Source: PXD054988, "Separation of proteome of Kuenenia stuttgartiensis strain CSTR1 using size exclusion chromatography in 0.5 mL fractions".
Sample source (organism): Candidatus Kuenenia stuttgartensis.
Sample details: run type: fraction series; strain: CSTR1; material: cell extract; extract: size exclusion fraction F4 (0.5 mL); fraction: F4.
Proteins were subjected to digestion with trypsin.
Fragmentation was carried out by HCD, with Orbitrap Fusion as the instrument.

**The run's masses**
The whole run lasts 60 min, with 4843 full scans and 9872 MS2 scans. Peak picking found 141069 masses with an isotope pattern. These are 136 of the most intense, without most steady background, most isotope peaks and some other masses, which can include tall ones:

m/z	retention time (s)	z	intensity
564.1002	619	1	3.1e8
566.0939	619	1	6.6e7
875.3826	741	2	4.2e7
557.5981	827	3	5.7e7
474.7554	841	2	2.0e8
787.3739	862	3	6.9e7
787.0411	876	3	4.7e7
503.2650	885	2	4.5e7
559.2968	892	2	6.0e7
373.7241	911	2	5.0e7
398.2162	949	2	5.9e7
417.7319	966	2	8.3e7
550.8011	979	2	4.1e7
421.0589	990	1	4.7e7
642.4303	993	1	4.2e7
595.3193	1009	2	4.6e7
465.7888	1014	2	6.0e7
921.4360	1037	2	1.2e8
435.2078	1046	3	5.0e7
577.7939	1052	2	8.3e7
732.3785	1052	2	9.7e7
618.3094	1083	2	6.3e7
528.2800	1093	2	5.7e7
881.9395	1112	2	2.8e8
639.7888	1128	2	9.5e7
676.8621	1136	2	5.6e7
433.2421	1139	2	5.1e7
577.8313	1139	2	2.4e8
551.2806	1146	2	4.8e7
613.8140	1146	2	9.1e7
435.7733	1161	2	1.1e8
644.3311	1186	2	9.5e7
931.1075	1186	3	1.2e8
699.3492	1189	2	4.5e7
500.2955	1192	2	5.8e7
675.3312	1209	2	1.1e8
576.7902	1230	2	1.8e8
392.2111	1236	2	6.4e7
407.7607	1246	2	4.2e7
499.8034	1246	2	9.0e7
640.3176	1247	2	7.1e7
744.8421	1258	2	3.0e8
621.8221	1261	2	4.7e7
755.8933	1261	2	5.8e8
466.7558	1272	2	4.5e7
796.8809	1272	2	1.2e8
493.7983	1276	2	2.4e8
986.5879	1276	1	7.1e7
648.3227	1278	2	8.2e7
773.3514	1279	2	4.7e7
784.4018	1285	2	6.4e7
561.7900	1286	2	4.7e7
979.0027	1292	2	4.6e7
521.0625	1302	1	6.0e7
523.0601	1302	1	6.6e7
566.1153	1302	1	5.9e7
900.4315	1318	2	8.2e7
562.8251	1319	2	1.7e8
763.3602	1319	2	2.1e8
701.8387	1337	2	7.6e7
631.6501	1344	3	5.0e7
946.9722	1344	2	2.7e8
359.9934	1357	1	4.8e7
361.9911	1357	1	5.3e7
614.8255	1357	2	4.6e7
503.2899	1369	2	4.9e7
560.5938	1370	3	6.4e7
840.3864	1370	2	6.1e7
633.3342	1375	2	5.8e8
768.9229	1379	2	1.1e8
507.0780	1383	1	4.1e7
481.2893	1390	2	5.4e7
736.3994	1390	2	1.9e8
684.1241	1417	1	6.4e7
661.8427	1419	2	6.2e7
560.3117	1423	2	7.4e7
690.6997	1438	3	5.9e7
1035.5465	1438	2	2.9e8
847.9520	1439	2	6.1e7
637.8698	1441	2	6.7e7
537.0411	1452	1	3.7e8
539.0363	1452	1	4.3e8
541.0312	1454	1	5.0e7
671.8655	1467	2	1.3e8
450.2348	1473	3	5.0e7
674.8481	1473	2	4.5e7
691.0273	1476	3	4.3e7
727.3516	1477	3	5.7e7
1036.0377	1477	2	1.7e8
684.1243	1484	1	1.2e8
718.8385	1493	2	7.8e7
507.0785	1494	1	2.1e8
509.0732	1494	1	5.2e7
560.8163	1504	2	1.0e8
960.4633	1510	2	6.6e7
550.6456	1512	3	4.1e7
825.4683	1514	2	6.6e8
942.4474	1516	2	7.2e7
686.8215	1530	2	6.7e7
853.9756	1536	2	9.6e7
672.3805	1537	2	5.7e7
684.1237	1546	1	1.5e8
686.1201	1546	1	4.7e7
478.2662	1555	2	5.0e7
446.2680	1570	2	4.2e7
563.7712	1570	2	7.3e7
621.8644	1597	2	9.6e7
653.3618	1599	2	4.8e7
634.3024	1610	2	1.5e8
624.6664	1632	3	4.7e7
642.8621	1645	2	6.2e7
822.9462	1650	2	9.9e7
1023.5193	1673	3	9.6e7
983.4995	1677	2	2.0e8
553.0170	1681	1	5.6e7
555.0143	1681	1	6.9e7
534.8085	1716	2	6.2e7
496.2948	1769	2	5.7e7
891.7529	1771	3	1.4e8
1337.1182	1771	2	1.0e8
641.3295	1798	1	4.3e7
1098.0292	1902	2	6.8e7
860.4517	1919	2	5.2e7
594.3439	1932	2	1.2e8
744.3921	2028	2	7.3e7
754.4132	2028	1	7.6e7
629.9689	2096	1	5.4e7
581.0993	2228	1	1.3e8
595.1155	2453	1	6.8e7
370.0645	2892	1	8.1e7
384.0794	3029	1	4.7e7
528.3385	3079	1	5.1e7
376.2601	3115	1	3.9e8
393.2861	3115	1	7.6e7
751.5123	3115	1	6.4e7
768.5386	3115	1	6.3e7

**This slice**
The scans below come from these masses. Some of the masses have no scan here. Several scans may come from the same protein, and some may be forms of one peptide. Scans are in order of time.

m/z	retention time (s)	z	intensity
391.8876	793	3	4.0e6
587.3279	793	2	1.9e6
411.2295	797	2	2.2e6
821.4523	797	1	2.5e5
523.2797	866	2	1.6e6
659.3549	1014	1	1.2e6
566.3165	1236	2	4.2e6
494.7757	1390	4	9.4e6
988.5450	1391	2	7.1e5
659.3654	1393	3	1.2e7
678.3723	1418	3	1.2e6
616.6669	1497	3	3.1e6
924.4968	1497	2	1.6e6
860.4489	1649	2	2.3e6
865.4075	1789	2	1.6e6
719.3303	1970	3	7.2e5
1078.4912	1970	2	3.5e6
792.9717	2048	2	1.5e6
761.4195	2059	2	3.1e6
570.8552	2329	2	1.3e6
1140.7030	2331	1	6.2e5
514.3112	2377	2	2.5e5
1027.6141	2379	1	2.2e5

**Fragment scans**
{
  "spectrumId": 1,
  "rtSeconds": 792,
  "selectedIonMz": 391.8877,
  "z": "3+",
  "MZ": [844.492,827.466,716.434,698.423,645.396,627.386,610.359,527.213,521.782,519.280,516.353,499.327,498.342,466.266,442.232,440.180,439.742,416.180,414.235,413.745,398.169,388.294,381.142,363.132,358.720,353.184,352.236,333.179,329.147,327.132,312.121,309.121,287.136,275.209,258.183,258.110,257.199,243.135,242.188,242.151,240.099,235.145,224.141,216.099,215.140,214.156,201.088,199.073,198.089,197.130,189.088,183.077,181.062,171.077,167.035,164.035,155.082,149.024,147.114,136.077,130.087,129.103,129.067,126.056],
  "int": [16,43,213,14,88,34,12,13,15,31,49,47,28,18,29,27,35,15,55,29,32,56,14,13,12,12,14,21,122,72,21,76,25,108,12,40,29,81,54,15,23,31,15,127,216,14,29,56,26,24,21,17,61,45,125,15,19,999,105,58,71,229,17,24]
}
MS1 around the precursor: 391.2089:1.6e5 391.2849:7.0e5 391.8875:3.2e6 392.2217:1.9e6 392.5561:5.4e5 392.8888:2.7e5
ID: LESQAEQLKK, high, 99%
Fragment matches:
129.103	y1-18
130.087	y1-17
147.114	y1
215.140	a2
243.135	b2
257.199	y2-18
258.183	y2-17
275.209	y2
287.136	int(SQA)
329.147	int(QAE)
358.720	y6^2
388.294	y3
413.745	y7-18^2
414.235	y7-17^2
416.180	int(ESQA)
442.232	int(AEQL)
466.266	y8^2
498.342	y4-18
499.327	y4-17
516.353	y4
521.782	y9-18^2
627.386	y5-18
645.396	y5
698.423	y6-18
716.434	y6
827.466	y7-17
844.492	y7

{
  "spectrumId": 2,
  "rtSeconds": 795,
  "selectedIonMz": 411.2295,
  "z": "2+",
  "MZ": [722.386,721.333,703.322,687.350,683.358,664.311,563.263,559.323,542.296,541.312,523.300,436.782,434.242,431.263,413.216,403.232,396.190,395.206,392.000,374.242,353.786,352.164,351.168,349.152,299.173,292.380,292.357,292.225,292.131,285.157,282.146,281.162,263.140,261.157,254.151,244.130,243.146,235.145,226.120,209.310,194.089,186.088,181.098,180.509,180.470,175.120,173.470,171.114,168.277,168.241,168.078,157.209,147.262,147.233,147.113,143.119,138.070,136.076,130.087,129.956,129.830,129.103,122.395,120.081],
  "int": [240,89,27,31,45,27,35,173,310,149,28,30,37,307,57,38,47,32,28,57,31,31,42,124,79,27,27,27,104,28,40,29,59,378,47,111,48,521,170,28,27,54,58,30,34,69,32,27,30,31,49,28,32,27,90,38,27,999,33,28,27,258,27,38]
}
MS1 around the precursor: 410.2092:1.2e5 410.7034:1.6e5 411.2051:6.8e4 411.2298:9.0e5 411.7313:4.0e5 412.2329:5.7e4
ID: VYQGINK, high, 99%
Fragment matches:
129.103	y1-18
130.087	y1-17
136.076	immonium Y
143.119	int(GI-28)
147.113	y1
171.114	int(GI)
186.088	int(QG)
235.145	a2
243.146	y2-18
244.130	y2-17
261.157	y2
263.140	b2
285.157	int(GIN)
292.131	int(YQ)
299.173	int(QGI)
349.152	int(YQG)
374.242	y3
413.216	int(QGIN)
431.263	y4
542.296	y5-17
559.323	y5
722.386	y6

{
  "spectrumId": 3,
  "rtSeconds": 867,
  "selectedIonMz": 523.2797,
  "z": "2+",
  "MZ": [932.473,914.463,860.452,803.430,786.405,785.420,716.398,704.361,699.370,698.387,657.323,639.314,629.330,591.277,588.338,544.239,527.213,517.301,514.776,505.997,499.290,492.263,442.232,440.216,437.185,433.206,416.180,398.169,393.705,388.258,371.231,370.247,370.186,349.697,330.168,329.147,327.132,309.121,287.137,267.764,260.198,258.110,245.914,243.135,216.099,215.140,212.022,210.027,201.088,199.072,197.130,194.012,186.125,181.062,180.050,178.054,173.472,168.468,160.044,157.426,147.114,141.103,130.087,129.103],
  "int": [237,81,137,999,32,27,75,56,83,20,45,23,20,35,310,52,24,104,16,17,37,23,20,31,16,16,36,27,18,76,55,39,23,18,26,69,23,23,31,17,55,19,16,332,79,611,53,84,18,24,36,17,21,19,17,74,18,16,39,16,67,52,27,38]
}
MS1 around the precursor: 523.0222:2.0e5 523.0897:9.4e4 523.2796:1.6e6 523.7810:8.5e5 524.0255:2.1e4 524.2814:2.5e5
Compared with scan 1, the neutral mass is about 128.10 Da lighter. Recurring here: that scan's b2 and y1. Moved by the same mass: that scan's y3 to 260.198 (y2 here), y4 to 388.258 (y3 here), y5 to 517.301 (y4 here), y6 to 588.338 (y5 here), y7 to 716.398 (y6 here).
ID: LESQAEQLK, high, 99%
Fragment matches:
129.103	y1-18
130.087	y1-17
147.114	y1
201.088	int(AE)
215.140	a2
216.099	int(SQ)
243.135	b2
258.110	int(EQ)
260.198	y2
287.137	int(SQA)
329.147	int(QAE)
330.168	b3
349.697	y6-18^2
370.247	y3-18
371.231	y3-17
388.258	y3
393.705	y7-17^2
416.180	int(ESQA)
440.216	b4-18
442.232	int(AEQL)
499.290	y4-18
517.301	y4
588.338	y5
698.387	y6-18
699.370	y6-17
716.398	y6
785.420	y7-18
786.405	y7-17
803.430	y7
914.463	y8-18
932.473	y8

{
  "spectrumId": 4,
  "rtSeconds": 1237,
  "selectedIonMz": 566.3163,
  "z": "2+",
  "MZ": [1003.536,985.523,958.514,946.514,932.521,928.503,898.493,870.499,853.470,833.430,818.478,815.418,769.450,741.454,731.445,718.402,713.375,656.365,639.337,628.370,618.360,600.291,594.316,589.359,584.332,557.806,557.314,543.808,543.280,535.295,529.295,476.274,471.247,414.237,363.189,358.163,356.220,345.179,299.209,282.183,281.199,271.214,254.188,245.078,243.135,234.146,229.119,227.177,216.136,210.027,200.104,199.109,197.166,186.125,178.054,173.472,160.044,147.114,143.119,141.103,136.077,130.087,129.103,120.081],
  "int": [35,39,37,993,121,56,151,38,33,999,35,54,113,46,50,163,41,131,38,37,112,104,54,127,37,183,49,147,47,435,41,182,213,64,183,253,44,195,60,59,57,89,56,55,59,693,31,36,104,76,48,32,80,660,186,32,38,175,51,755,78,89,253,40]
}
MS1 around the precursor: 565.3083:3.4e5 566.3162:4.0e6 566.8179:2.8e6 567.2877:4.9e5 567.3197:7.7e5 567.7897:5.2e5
ID: (cam)-KLDELLESK, medium, 80%; or K(cam)LDELLESK, very low, 5%
Fragment matches, assuming the first:
129.103	y1-18
130.087	y1-17
147.114	y1
186.125	b1
216.136	y2-18
227.177	int(LL)
229.119	int(LD)
234.146	y2
243.135	int(EL)
245.078	int(DE)
271.214	a2
281.199	b2-18
282.183	b2-17
299.209	b2
345.179	y3-18
356.220	int(ELL)
358.163	int(LDE)
363.189	y3
414.237	b3
471.247	int(LDEL)
476.274	y4
543.280	b4
557.314	prec-18^2
557.806	prec-17^2
589.359	y5
628.370	a5
639.337	b5-17
656.365	b5
718.402	y6
741.454	a6
769.450	b6
815.418	y7-18
833.430	y7
870.499	a7
898.493	b7
928.503	y8-18
946.514	y8
985.523	b8

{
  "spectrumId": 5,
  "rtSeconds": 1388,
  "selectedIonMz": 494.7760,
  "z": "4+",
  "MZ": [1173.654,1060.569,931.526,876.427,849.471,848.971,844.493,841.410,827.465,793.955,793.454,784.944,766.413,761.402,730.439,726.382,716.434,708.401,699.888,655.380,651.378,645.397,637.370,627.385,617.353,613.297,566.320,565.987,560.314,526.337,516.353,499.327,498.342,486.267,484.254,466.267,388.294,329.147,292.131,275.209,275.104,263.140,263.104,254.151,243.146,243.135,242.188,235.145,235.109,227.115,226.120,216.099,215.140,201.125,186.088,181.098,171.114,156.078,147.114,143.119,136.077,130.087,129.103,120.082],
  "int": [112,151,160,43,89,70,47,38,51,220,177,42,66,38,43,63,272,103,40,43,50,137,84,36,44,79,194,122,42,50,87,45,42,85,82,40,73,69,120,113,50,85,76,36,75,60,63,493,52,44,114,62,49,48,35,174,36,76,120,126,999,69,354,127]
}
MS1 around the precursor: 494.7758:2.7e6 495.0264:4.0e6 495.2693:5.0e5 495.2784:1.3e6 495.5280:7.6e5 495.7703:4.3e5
Relative to scan 1, this peptide measures about 802.43 Da heavier. Recurring here: scan 1's y1, y2, y3, y4, y5, y6, y7 and y8^2.
ID: VYQGINKLESQAEQLKK, high, 99%
Fragment matches:
129.103	y1-18
130.087	y1-17
136.077	immonium Y
143.119	int(GI-28)
147.114	y1
171.114	int(GI)
186.088	int(QG)
215.140	int(LE-28)
216.099	int(SQ)
235.145	a2
242.188	int(KL)
243.135	int(LE)
243.146	int(NK)
263.140	b2
275.209	y2
292.131	int(YQ)
329.147	int(QAE)
388.294	y3
466.267	y8^2
498.342	y4-18
499.327	y4-17
516.353	y4
627.385	y5-18
645.397	y5
651.378	y11^2
699.888	y12-17^2
708.401	y12^2
716.434	y6
784.944	y14-17^2
793.454	y14^2
793.955	y14^2 iso1
827.465	y7-17
844.493	y7
848.971	y15-17^2
849.471	y15-17^2 iso1
931.526	y8
1060.569	y9
1173.654	y10

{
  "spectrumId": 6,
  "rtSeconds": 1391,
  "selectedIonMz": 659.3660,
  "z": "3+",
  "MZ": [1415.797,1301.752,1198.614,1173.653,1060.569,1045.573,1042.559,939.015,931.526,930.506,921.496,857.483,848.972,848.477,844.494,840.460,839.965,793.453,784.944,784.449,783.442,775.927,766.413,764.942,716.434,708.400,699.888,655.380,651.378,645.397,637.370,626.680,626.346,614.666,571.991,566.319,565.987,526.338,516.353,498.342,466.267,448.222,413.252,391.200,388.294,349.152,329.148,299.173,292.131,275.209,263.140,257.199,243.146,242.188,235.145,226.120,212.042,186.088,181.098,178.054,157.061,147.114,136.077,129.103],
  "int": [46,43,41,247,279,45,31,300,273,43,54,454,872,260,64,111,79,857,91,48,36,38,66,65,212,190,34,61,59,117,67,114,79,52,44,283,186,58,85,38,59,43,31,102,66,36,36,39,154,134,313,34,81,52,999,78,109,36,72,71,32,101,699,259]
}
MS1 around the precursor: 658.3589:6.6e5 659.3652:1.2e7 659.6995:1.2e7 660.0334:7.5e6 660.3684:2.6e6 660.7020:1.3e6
Same neutral mass as scan 5, at another charge and at about the same time. Recurring here: that scan's y7, y8, y8^2, y9, y10, y11^2, y12^2 and y14^2.
ID: VYQGINKLESQAEQLKK, high, 99%
Fragment matches:
129.103	y1-18
136.077	immonium Y
147.114	y1
186.088	int(QG)
235.145	a2
242.188	int(KL)
243.146	int(NK)
257.199	y2-18
263.140	b2
275.209	y2
292.131	int(YQ)
299.173	int(QGI)
329.148	int(QAE)
349.152	int(YQG)
388.294	y3
391.200	b3
413.252	int(GINK)
448.222	b4
466.267	y8^2
498.342	y4-18
516.353	y4
571.991	y15^3
626.346	y16^3
626.680	y16^3 iso1
645.397	y5
651.378	y11^2
699.888	y12-17^2
708.400	y12^2
716.434	y6
764.942	y13^2
784.449	y14-18^2
784.944	y14-17^2
793.453	y14^2
844.494	y7
848.477	y15-18^2
848.972	y15-17^2
857.483	y15^2
930.506	y16-17^2
931.526	y8
939.015	y16^2
1042.559	y9-18
1045.573	b9
1060.569	y9
1173.653	y10
1301.752	y11
1415.797	y12

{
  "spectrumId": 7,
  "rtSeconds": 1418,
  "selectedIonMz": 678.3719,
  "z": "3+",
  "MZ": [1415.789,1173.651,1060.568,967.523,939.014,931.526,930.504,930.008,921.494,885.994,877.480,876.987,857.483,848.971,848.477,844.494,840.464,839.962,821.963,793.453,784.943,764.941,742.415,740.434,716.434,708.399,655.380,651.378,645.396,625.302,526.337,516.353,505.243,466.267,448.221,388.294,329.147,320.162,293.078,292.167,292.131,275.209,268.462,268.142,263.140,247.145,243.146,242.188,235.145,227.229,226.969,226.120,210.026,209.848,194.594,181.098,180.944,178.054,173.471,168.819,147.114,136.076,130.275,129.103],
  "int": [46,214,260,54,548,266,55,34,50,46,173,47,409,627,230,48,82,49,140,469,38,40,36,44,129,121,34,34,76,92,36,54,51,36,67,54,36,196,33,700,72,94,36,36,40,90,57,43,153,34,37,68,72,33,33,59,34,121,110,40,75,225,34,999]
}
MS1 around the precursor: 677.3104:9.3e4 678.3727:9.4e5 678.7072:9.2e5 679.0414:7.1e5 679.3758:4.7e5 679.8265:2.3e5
Against scan 6, the neutral mass is about 57.02 Da heavier. The peaks in common include that scan's y10, y11^2, y12, y12^2, y13^2, y14^2, y15^2 and y16^2. Moved by the same mass: that scan's b2 to 320.162, b3 to 448.221, b4 to 505.243.
ID: (cam)-VYQGINKLESQAEQLKK, medium, 70%
Fragment matches:
129.103	a1
136.076	immonium Y
147.114	y1
242.188	int(KL)
243.146	int(NK)
275.209	y2
292.131	int(YQ)
292.167	a2
320.162	b2
329.147	int(QAE)
388.294	y3
448.221	b3
466.267	y8^2
505.243	b4
516.353	y4
645.396	y5
651.378	y11^2
708.399	y12^2
716.434	y6
764.941	y13^2
784.943	y14-17^2
793.453	y14^2
844.494	y7
848.477	y15-18^2
848.971	y15-17^2
857.483	y15^2
930.008	y16-18^2
930.504	y16-17^2
931.526	y8
939.014	y16^2
1060.568	y9
1173.651	y10
1415.789	y12

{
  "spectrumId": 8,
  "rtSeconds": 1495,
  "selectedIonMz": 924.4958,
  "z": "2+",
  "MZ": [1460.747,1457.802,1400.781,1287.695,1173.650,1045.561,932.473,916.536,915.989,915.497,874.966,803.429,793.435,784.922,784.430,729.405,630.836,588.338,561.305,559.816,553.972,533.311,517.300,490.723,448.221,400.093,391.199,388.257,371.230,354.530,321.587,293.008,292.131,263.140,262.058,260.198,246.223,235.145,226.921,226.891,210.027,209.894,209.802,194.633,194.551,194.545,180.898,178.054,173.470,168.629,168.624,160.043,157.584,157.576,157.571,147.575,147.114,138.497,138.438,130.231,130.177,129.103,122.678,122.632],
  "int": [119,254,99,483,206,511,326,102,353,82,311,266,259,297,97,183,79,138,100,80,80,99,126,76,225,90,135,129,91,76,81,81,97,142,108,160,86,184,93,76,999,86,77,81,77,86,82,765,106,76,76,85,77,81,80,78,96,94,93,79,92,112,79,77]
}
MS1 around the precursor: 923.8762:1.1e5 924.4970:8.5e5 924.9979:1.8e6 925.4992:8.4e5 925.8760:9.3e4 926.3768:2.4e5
Against scan 5, this peptide measures about 128.10 Da lighter. Recurring here: scan 5's b2 and y1. Shifted by that mass: that scan's y3 to 260.198 (y2 here), y4 to 388.257 (y3 here), y5 to 517.300 (y4 here), y6 to 588.338 (y5 here), y9 to 932.473 (y8 here).
ID: VYQGINKLESQAEQLK, high, 99%
Fragment matches:
129.103	y1-18
147.114	y1
235.145	a2
260.198	y2
263.140	b2
292.131	int(YQ)
371.230	y3-17
388.257	y3
391.199	b3
448.221	b4
517.300	y4
533.311	a5
561.305	b5
588.338	y5
630.836	b11^2
729.405	y13^2
784.430	y14-18^2
784.922	y14-17^2
793.435	y14^2
874.966	y15^2
915.497	prec-18^2
915.989	prec-17^2
916.536	b8
932.473	y8
1173.650	y10
1287.695	y11
1400.781	y12
1457.802	y13
1460.747	b13

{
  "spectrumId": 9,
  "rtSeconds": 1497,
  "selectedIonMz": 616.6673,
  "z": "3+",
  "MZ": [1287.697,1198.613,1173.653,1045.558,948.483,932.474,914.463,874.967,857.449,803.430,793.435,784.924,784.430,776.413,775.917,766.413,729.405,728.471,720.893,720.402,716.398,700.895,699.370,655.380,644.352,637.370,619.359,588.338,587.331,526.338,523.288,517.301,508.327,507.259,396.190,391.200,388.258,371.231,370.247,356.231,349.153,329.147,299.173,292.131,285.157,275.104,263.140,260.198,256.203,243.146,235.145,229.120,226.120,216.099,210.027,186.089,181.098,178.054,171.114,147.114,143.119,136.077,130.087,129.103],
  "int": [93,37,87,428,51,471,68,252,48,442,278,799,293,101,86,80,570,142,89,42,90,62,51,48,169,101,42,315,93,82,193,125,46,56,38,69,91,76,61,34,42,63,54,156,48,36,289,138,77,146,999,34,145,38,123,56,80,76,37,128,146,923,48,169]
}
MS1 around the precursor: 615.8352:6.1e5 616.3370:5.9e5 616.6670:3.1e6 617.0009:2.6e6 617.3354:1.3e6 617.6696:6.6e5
Same neutral mass as scan 8, at another charge and at about the same time. Recurring here: scan 8's y4, y5, y8, y10, y11, y13^2, y14^2 and y15^2.
ID: VYQGINKLESQAEQLK, high, 99%
Fragment matches:
129.103	y1-18
130.087	y1-17
136.077	immonium Y
143.119	int(GI-28)
147.114	y1
171.114	int(GI)
186.089	int(QG)
216.099	int(SQ)
235.145	a2
243.146	int(NK)
260.198	y2
263.140	b2
285.157	int(GIN)
292.131	int(YQ)
299.173	int(QGI)
329.147	int(QAE)
349.153	int(YQG)
356.231	int(INK)
370.247	y3-18
371.231	y3-17
388.258	y3
391.200	b3
517.301	y4
523.288	b9^2
587.331	y10^2
588.338	y5
644.352	y11^2
699.370	y6-17
700.895	y12^2
716.398	y6
720.402	y13-18^2
720.893	y13-17^2
729.405	y13^2
784.430	y14-18^2
784.924	y14-17^2
793.435	y14^2
874.967	y15^2
914.463	y8-18
932.474	y8
1173.653	y10
1287.697	y11

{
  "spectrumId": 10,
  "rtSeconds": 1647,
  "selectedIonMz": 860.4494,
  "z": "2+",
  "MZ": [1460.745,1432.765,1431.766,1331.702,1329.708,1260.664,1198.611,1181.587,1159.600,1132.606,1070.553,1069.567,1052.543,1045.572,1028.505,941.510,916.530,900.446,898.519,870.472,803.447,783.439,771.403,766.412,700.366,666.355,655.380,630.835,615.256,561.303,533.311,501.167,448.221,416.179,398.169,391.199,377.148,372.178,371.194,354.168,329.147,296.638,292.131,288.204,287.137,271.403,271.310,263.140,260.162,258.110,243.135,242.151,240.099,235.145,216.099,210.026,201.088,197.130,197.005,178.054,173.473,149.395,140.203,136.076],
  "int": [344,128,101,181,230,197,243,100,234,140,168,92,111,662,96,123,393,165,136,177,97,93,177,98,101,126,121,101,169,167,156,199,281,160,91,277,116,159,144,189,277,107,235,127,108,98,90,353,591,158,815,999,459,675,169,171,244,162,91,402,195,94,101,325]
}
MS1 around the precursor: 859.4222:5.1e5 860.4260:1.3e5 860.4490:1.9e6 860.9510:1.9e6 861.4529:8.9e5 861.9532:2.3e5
Against scan 8, the neutral mass is about 128.09 Da lighter. Shared peaks include scan 8's b2, b3, b4, b5, b8, b11^2 and b13. Moved by the same mass: that scan's y3 to 260.162 (y2 here), y11 to 1159.600 (y10 here), y13 to 1329.708 (y12 here).
ID: VYQGINKLESQAEQL, high, 98%
Fragment matches:
136.076	immonium Y
201.088	int(AE)
216.099	int(SQ)
235.145	a2
240.099	int(EQ-18)
242.151	y2-18
243.135	y2-17
258.110	int(EQ)
260.162	y2
263.140	b2
287.137	int(SQA)
292.131	int(YQ)
329.147	int(QAE)
371.194	y3-18
372.178	y3-17
391.199	b3
416.179	int(ESQA)
448.221	b4
533.311	a5
561.303	b5
630.835	b11^2
666.355	b12^2
803.447	b7
898.519	b8-18
916.530	b8
1045.572	b9
1132.606	b10
1159.600	y10
1260.664	b11
1329.708	y12
1331.702	b12
1460.745	b13

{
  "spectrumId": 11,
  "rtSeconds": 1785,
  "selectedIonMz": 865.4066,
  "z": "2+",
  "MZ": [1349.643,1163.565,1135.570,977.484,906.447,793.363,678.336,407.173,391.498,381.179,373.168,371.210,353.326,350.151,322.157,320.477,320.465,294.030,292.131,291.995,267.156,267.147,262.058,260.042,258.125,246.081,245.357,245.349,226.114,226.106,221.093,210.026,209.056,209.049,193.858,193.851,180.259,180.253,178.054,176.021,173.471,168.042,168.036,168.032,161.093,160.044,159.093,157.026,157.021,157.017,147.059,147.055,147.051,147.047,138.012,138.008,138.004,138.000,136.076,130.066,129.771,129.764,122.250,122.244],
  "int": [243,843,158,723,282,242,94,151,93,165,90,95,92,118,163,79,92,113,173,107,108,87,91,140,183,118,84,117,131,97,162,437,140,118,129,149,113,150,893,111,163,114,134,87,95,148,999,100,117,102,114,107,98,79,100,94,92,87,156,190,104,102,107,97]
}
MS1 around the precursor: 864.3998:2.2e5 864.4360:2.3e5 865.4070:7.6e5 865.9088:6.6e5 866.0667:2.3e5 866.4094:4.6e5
ID: GVAHGQQDIAWWYGAA, fairly high, 90%
Fragment matches:
136.076	immonium Y
159.093	immonium W
161.093	y2
292.131	int(YGA)
371.210	int(IAW)
381.179	y4
407.173	int(WYG)
678.336	b7
793.363	b8
906.447	b9
977.484	b10
1135.570	a11
1163.565	b11
1349.643	b12

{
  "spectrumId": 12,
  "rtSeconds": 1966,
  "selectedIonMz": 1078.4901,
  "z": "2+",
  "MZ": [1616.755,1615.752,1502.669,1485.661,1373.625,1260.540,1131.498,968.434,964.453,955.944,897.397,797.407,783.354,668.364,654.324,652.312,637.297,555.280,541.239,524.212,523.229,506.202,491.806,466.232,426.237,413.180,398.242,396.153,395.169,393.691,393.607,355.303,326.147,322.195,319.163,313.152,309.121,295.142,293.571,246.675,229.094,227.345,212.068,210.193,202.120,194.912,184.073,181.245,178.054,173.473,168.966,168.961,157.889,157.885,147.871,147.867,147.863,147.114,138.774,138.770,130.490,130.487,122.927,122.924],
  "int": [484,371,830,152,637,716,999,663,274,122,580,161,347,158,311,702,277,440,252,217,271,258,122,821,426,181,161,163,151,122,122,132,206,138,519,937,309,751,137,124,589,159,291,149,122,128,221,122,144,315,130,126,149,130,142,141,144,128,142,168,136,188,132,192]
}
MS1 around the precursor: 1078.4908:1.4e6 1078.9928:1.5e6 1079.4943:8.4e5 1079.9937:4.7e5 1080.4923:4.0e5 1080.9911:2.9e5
ID: NNPSQIELEYANMWFGDK, high, 99%
Fragment matches:
147.114	y1
212.068	b2-17
229.094	b2
295.142	int(PSQ-18)
309.121	b3-17
313.152	int(PSQ)
319.163	y3
326.147	b3
395.169	b4-18
396.153	b4-17
413.180	b4
426.237	int(PSQI)
466.232	y4
506.202	int(WFGD)
523.229	b5-18
524.212	b5-17
541.239	b5
555.280	int(PSQIE)
637.297	b6-17
652.312	y5
654.324	b6
668.364	int(PSQIEL)
897.397	y7
955.944	y16-17^2
964.453	y16^2
968.434	y8
1131.498	y9
1260.540	y10
1502.669	y12
1615.752	y13
1616.755	y13 iso1

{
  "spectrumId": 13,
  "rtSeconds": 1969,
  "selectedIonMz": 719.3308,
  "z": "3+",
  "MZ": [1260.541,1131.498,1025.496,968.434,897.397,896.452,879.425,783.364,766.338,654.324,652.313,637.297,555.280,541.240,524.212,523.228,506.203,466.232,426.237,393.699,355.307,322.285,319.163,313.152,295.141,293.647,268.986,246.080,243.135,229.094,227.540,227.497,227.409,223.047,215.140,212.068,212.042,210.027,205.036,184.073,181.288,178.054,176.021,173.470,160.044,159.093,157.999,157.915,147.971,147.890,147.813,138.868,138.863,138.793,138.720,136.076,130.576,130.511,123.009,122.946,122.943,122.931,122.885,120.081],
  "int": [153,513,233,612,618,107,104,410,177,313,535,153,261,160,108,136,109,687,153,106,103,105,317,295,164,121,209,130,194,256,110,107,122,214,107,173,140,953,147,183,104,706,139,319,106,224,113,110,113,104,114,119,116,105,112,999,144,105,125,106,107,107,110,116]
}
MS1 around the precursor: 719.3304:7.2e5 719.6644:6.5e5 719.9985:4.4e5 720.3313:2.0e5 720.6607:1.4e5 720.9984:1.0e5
The same neutral mass as scan 12, at another charge and at about the same time. Shared peaks include scan 12's b6, y3, y4, y5, y7, y8, y9 and y10.
ID: NNPSQIELEYANMWFGDK, high, 99%
Fragment matches:
120.081	immonium F
136.076	immonium Y
159.093	immonium W
212.068	b2-17
215.140	int(IE-28)
229.094	b2
243.135	int(IE)
295.141	int(PSQ-18)
313.152	int(PSQ)
319.163	y3
426.237	int(PSQI)
466.232	y4
506.203	int(WFGD)
523.228	b5-18
524.212	b5-17
541.240	b5
555.280	int(PSQIE)
637.297	b6-17
652.313	y5
654.324	b6
766.338	b7-17
783.364	b7
879.425	b8-17
896.452	b8
897.397	y7
968.434	y8
1025.496	b9
1131.498	y9
1260.541	y10

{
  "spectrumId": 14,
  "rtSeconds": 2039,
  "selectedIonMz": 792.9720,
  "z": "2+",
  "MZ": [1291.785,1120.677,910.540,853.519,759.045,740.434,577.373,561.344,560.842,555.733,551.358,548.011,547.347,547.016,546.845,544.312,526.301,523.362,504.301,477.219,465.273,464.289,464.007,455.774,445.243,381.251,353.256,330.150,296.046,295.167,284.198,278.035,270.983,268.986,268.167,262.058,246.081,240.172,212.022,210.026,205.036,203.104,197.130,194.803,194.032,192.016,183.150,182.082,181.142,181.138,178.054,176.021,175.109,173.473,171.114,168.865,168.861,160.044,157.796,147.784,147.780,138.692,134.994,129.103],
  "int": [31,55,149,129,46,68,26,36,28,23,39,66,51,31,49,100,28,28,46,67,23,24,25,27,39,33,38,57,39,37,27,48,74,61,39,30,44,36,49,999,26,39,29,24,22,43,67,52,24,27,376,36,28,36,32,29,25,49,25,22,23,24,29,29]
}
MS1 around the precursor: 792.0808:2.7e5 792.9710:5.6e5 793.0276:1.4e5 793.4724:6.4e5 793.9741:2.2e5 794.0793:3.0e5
ID: TTGGKVPVIGPILGLY, high, 99%
Fragment matches:
175.109	a2
182.082	y1
203.104	b2
268.167	int(IGP)
284.198	int(ILG)
295.167	y2
381.251	int(IGPI)
445.243	b5
455.774	b10^2
464.289	int(PVIGP)
465.273	y4
504.301	b11^2
526.301	b6-18
544.312	b6
560.842	b12^2
561.344	b12^2 iso1
577.373	int(PVIGPI)
740.434	b8
853.519	b9
910.540	b10
1120.677	b12

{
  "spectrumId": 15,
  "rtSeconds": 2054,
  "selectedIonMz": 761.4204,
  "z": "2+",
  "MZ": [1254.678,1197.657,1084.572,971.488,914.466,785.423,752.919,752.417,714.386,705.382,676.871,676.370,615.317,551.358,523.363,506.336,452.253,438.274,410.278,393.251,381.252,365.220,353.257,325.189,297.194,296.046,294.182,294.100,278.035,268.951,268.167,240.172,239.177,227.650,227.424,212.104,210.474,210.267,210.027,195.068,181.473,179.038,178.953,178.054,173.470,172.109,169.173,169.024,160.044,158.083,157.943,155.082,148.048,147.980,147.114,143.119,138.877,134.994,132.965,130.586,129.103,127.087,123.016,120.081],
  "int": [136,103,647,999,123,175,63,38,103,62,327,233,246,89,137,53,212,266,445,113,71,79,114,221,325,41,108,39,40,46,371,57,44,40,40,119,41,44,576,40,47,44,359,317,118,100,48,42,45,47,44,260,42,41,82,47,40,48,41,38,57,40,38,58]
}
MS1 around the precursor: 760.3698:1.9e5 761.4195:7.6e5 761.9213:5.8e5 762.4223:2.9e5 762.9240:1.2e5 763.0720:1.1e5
ID: LGPGLLGEAVYSAFK, high, 99%
Fragment matches:
120.081	immonium F
127.087	int(GP-28)
129.103	y1-18
143.119	a2
147.114	y1
155.082	int(GP)
212.104	int(GPG)
240.172	a3
268.167	b3
294.182	y2
297.194	a4
325.189	b4
365.220	y3
381.252	int(PGLL)
410.278	a5
438.274	b5
452.253	y4
523.363	a6
551.358	b6
615.317	y5
676.370	y13^2
676.871	y13^2 iso1
714.386	y6
752.417	prec-18^2
752.919	prec-18^2 iso1
785.423	y7
914.466	y8
971.488	y9
1084.572	y10
1197.657	y11
1254.678	y12

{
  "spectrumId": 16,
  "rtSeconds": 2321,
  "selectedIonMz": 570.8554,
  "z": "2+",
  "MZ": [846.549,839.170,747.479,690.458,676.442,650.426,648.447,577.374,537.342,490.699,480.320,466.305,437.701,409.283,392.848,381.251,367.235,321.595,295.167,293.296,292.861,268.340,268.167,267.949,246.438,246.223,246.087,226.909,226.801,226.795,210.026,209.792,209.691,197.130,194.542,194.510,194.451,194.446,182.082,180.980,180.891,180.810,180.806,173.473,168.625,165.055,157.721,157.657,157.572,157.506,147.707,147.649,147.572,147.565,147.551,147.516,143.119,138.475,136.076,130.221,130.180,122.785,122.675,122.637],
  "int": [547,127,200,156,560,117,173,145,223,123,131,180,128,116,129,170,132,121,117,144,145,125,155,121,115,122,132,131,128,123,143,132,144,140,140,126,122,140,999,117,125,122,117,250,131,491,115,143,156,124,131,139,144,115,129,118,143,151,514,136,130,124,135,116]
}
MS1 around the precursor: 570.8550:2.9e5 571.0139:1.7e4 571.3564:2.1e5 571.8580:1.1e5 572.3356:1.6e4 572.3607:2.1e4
Relative to scan 14, the neutral mass is about 444.23 Da lighter. Shared peaks include scan 14's y1 and y2. Shifted by that mass: scan 14's b9 to 409.283 (b4 here), b10 to 466.305 (b5 here), b12 to 676.442 (b7 here).
ID: VPVIGPILGLY, high, 99%
Fragment matches:
136.076	immonium Y
182.082	y1
197.130	b2
268.167	int(IGP)
295.167	y2
367.235	int(PVIG)
381.251	int(IGPI)
409.283	b4
466.305	b5
577.374	int(PVIGPI)
648.447	a7
676.442	b7
846.549	b9

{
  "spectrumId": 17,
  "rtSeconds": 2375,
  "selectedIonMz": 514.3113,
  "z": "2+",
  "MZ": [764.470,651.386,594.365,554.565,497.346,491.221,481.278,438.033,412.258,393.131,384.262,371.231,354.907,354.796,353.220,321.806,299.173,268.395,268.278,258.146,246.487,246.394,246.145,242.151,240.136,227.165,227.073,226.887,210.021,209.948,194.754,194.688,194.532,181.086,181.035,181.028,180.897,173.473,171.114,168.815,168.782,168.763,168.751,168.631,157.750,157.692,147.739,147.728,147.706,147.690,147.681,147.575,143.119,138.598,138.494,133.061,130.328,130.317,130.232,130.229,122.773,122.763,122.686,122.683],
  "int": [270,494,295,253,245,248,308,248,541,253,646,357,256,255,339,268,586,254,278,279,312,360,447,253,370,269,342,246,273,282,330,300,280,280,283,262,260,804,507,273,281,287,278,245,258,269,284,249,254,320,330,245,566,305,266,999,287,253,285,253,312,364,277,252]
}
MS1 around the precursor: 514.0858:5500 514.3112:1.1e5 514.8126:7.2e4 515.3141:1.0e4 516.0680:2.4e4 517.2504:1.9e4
ID: GLAGILGSIIGG, high, 99%
Fragment matches:
133.061	y2
143.119	a2
171.114	b2
240.136	int(LGS-18)
242.151	b3
246.145	y3
258.146	int(LGS)
299.173	b4
371.231	int(ILGS)
384.262	a5
412.258	b5
651.386	b8-18
764.470	b9-18

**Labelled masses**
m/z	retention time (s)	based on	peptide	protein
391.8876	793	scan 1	LESQAEQLKK	hao
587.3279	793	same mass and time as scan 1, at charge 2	LESQAEQLKK	hao
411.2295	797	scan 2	VYQGINK	hao
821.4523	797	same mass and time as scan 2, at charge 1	VYQGINK	hao
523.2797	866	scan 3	LESQAEQLK	hao
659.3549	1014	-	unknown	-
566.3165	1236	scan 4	(cam)-KLDELLESK (site uncertain)	hao
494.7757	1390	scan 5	VYQGINKLESQAEQLKK	hao
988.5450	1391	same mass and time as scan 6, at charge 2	VYQGINKLESQAEQLKK	hao
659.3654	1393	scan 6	VYQGINKLESQAEQLKK	hao
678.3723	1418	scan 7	(cam)-VYQGINKLESQAEQLKK (uncertain)	hao, if the peptide is right
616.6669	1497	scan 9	VYQGINKLESQAEQLK	hao
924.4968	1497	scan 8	VYQGINKLESQAEQLK	hao
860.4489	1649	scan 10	VYQGINKLESQAEQL	hao
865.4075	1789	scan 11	GVAHGQQDIAWWYGAA	hao
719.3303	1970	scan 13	NNPSQIELEYANMWFGDK	hao
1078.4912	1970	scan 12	NNPSQIELEYANMWFGDK	hao
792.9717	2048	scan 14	TTGGKVPVIGPILGLY	hao
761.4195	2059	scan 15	LGPGLLGEAVYSAFK	hao
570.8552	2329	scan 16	VPVIGPILGLY	hao
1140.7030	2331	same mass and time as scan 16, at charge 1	VPVIGPILGLY	hao
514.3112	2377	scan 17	GLAGILGSIIGG	hao
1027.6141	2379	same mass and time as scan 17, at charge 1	GLAGILGSIIGG	hao

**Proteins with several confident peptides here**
- Scans 1, 2, 3, 4, 5, 6, 8, 9, 10, 11, 12, 13, 14, 15, 16 and 17: 13 peptides of Putative hydroxylamine oxidoreductase hao (hao, Q1Q5N7, Kuenenia stuttgartiensis). These scans cover residues 444-474, 482-499, 505-520, 522-538, 541-549 and 553-564 of its 584 residues. Scan 7 may belong here too.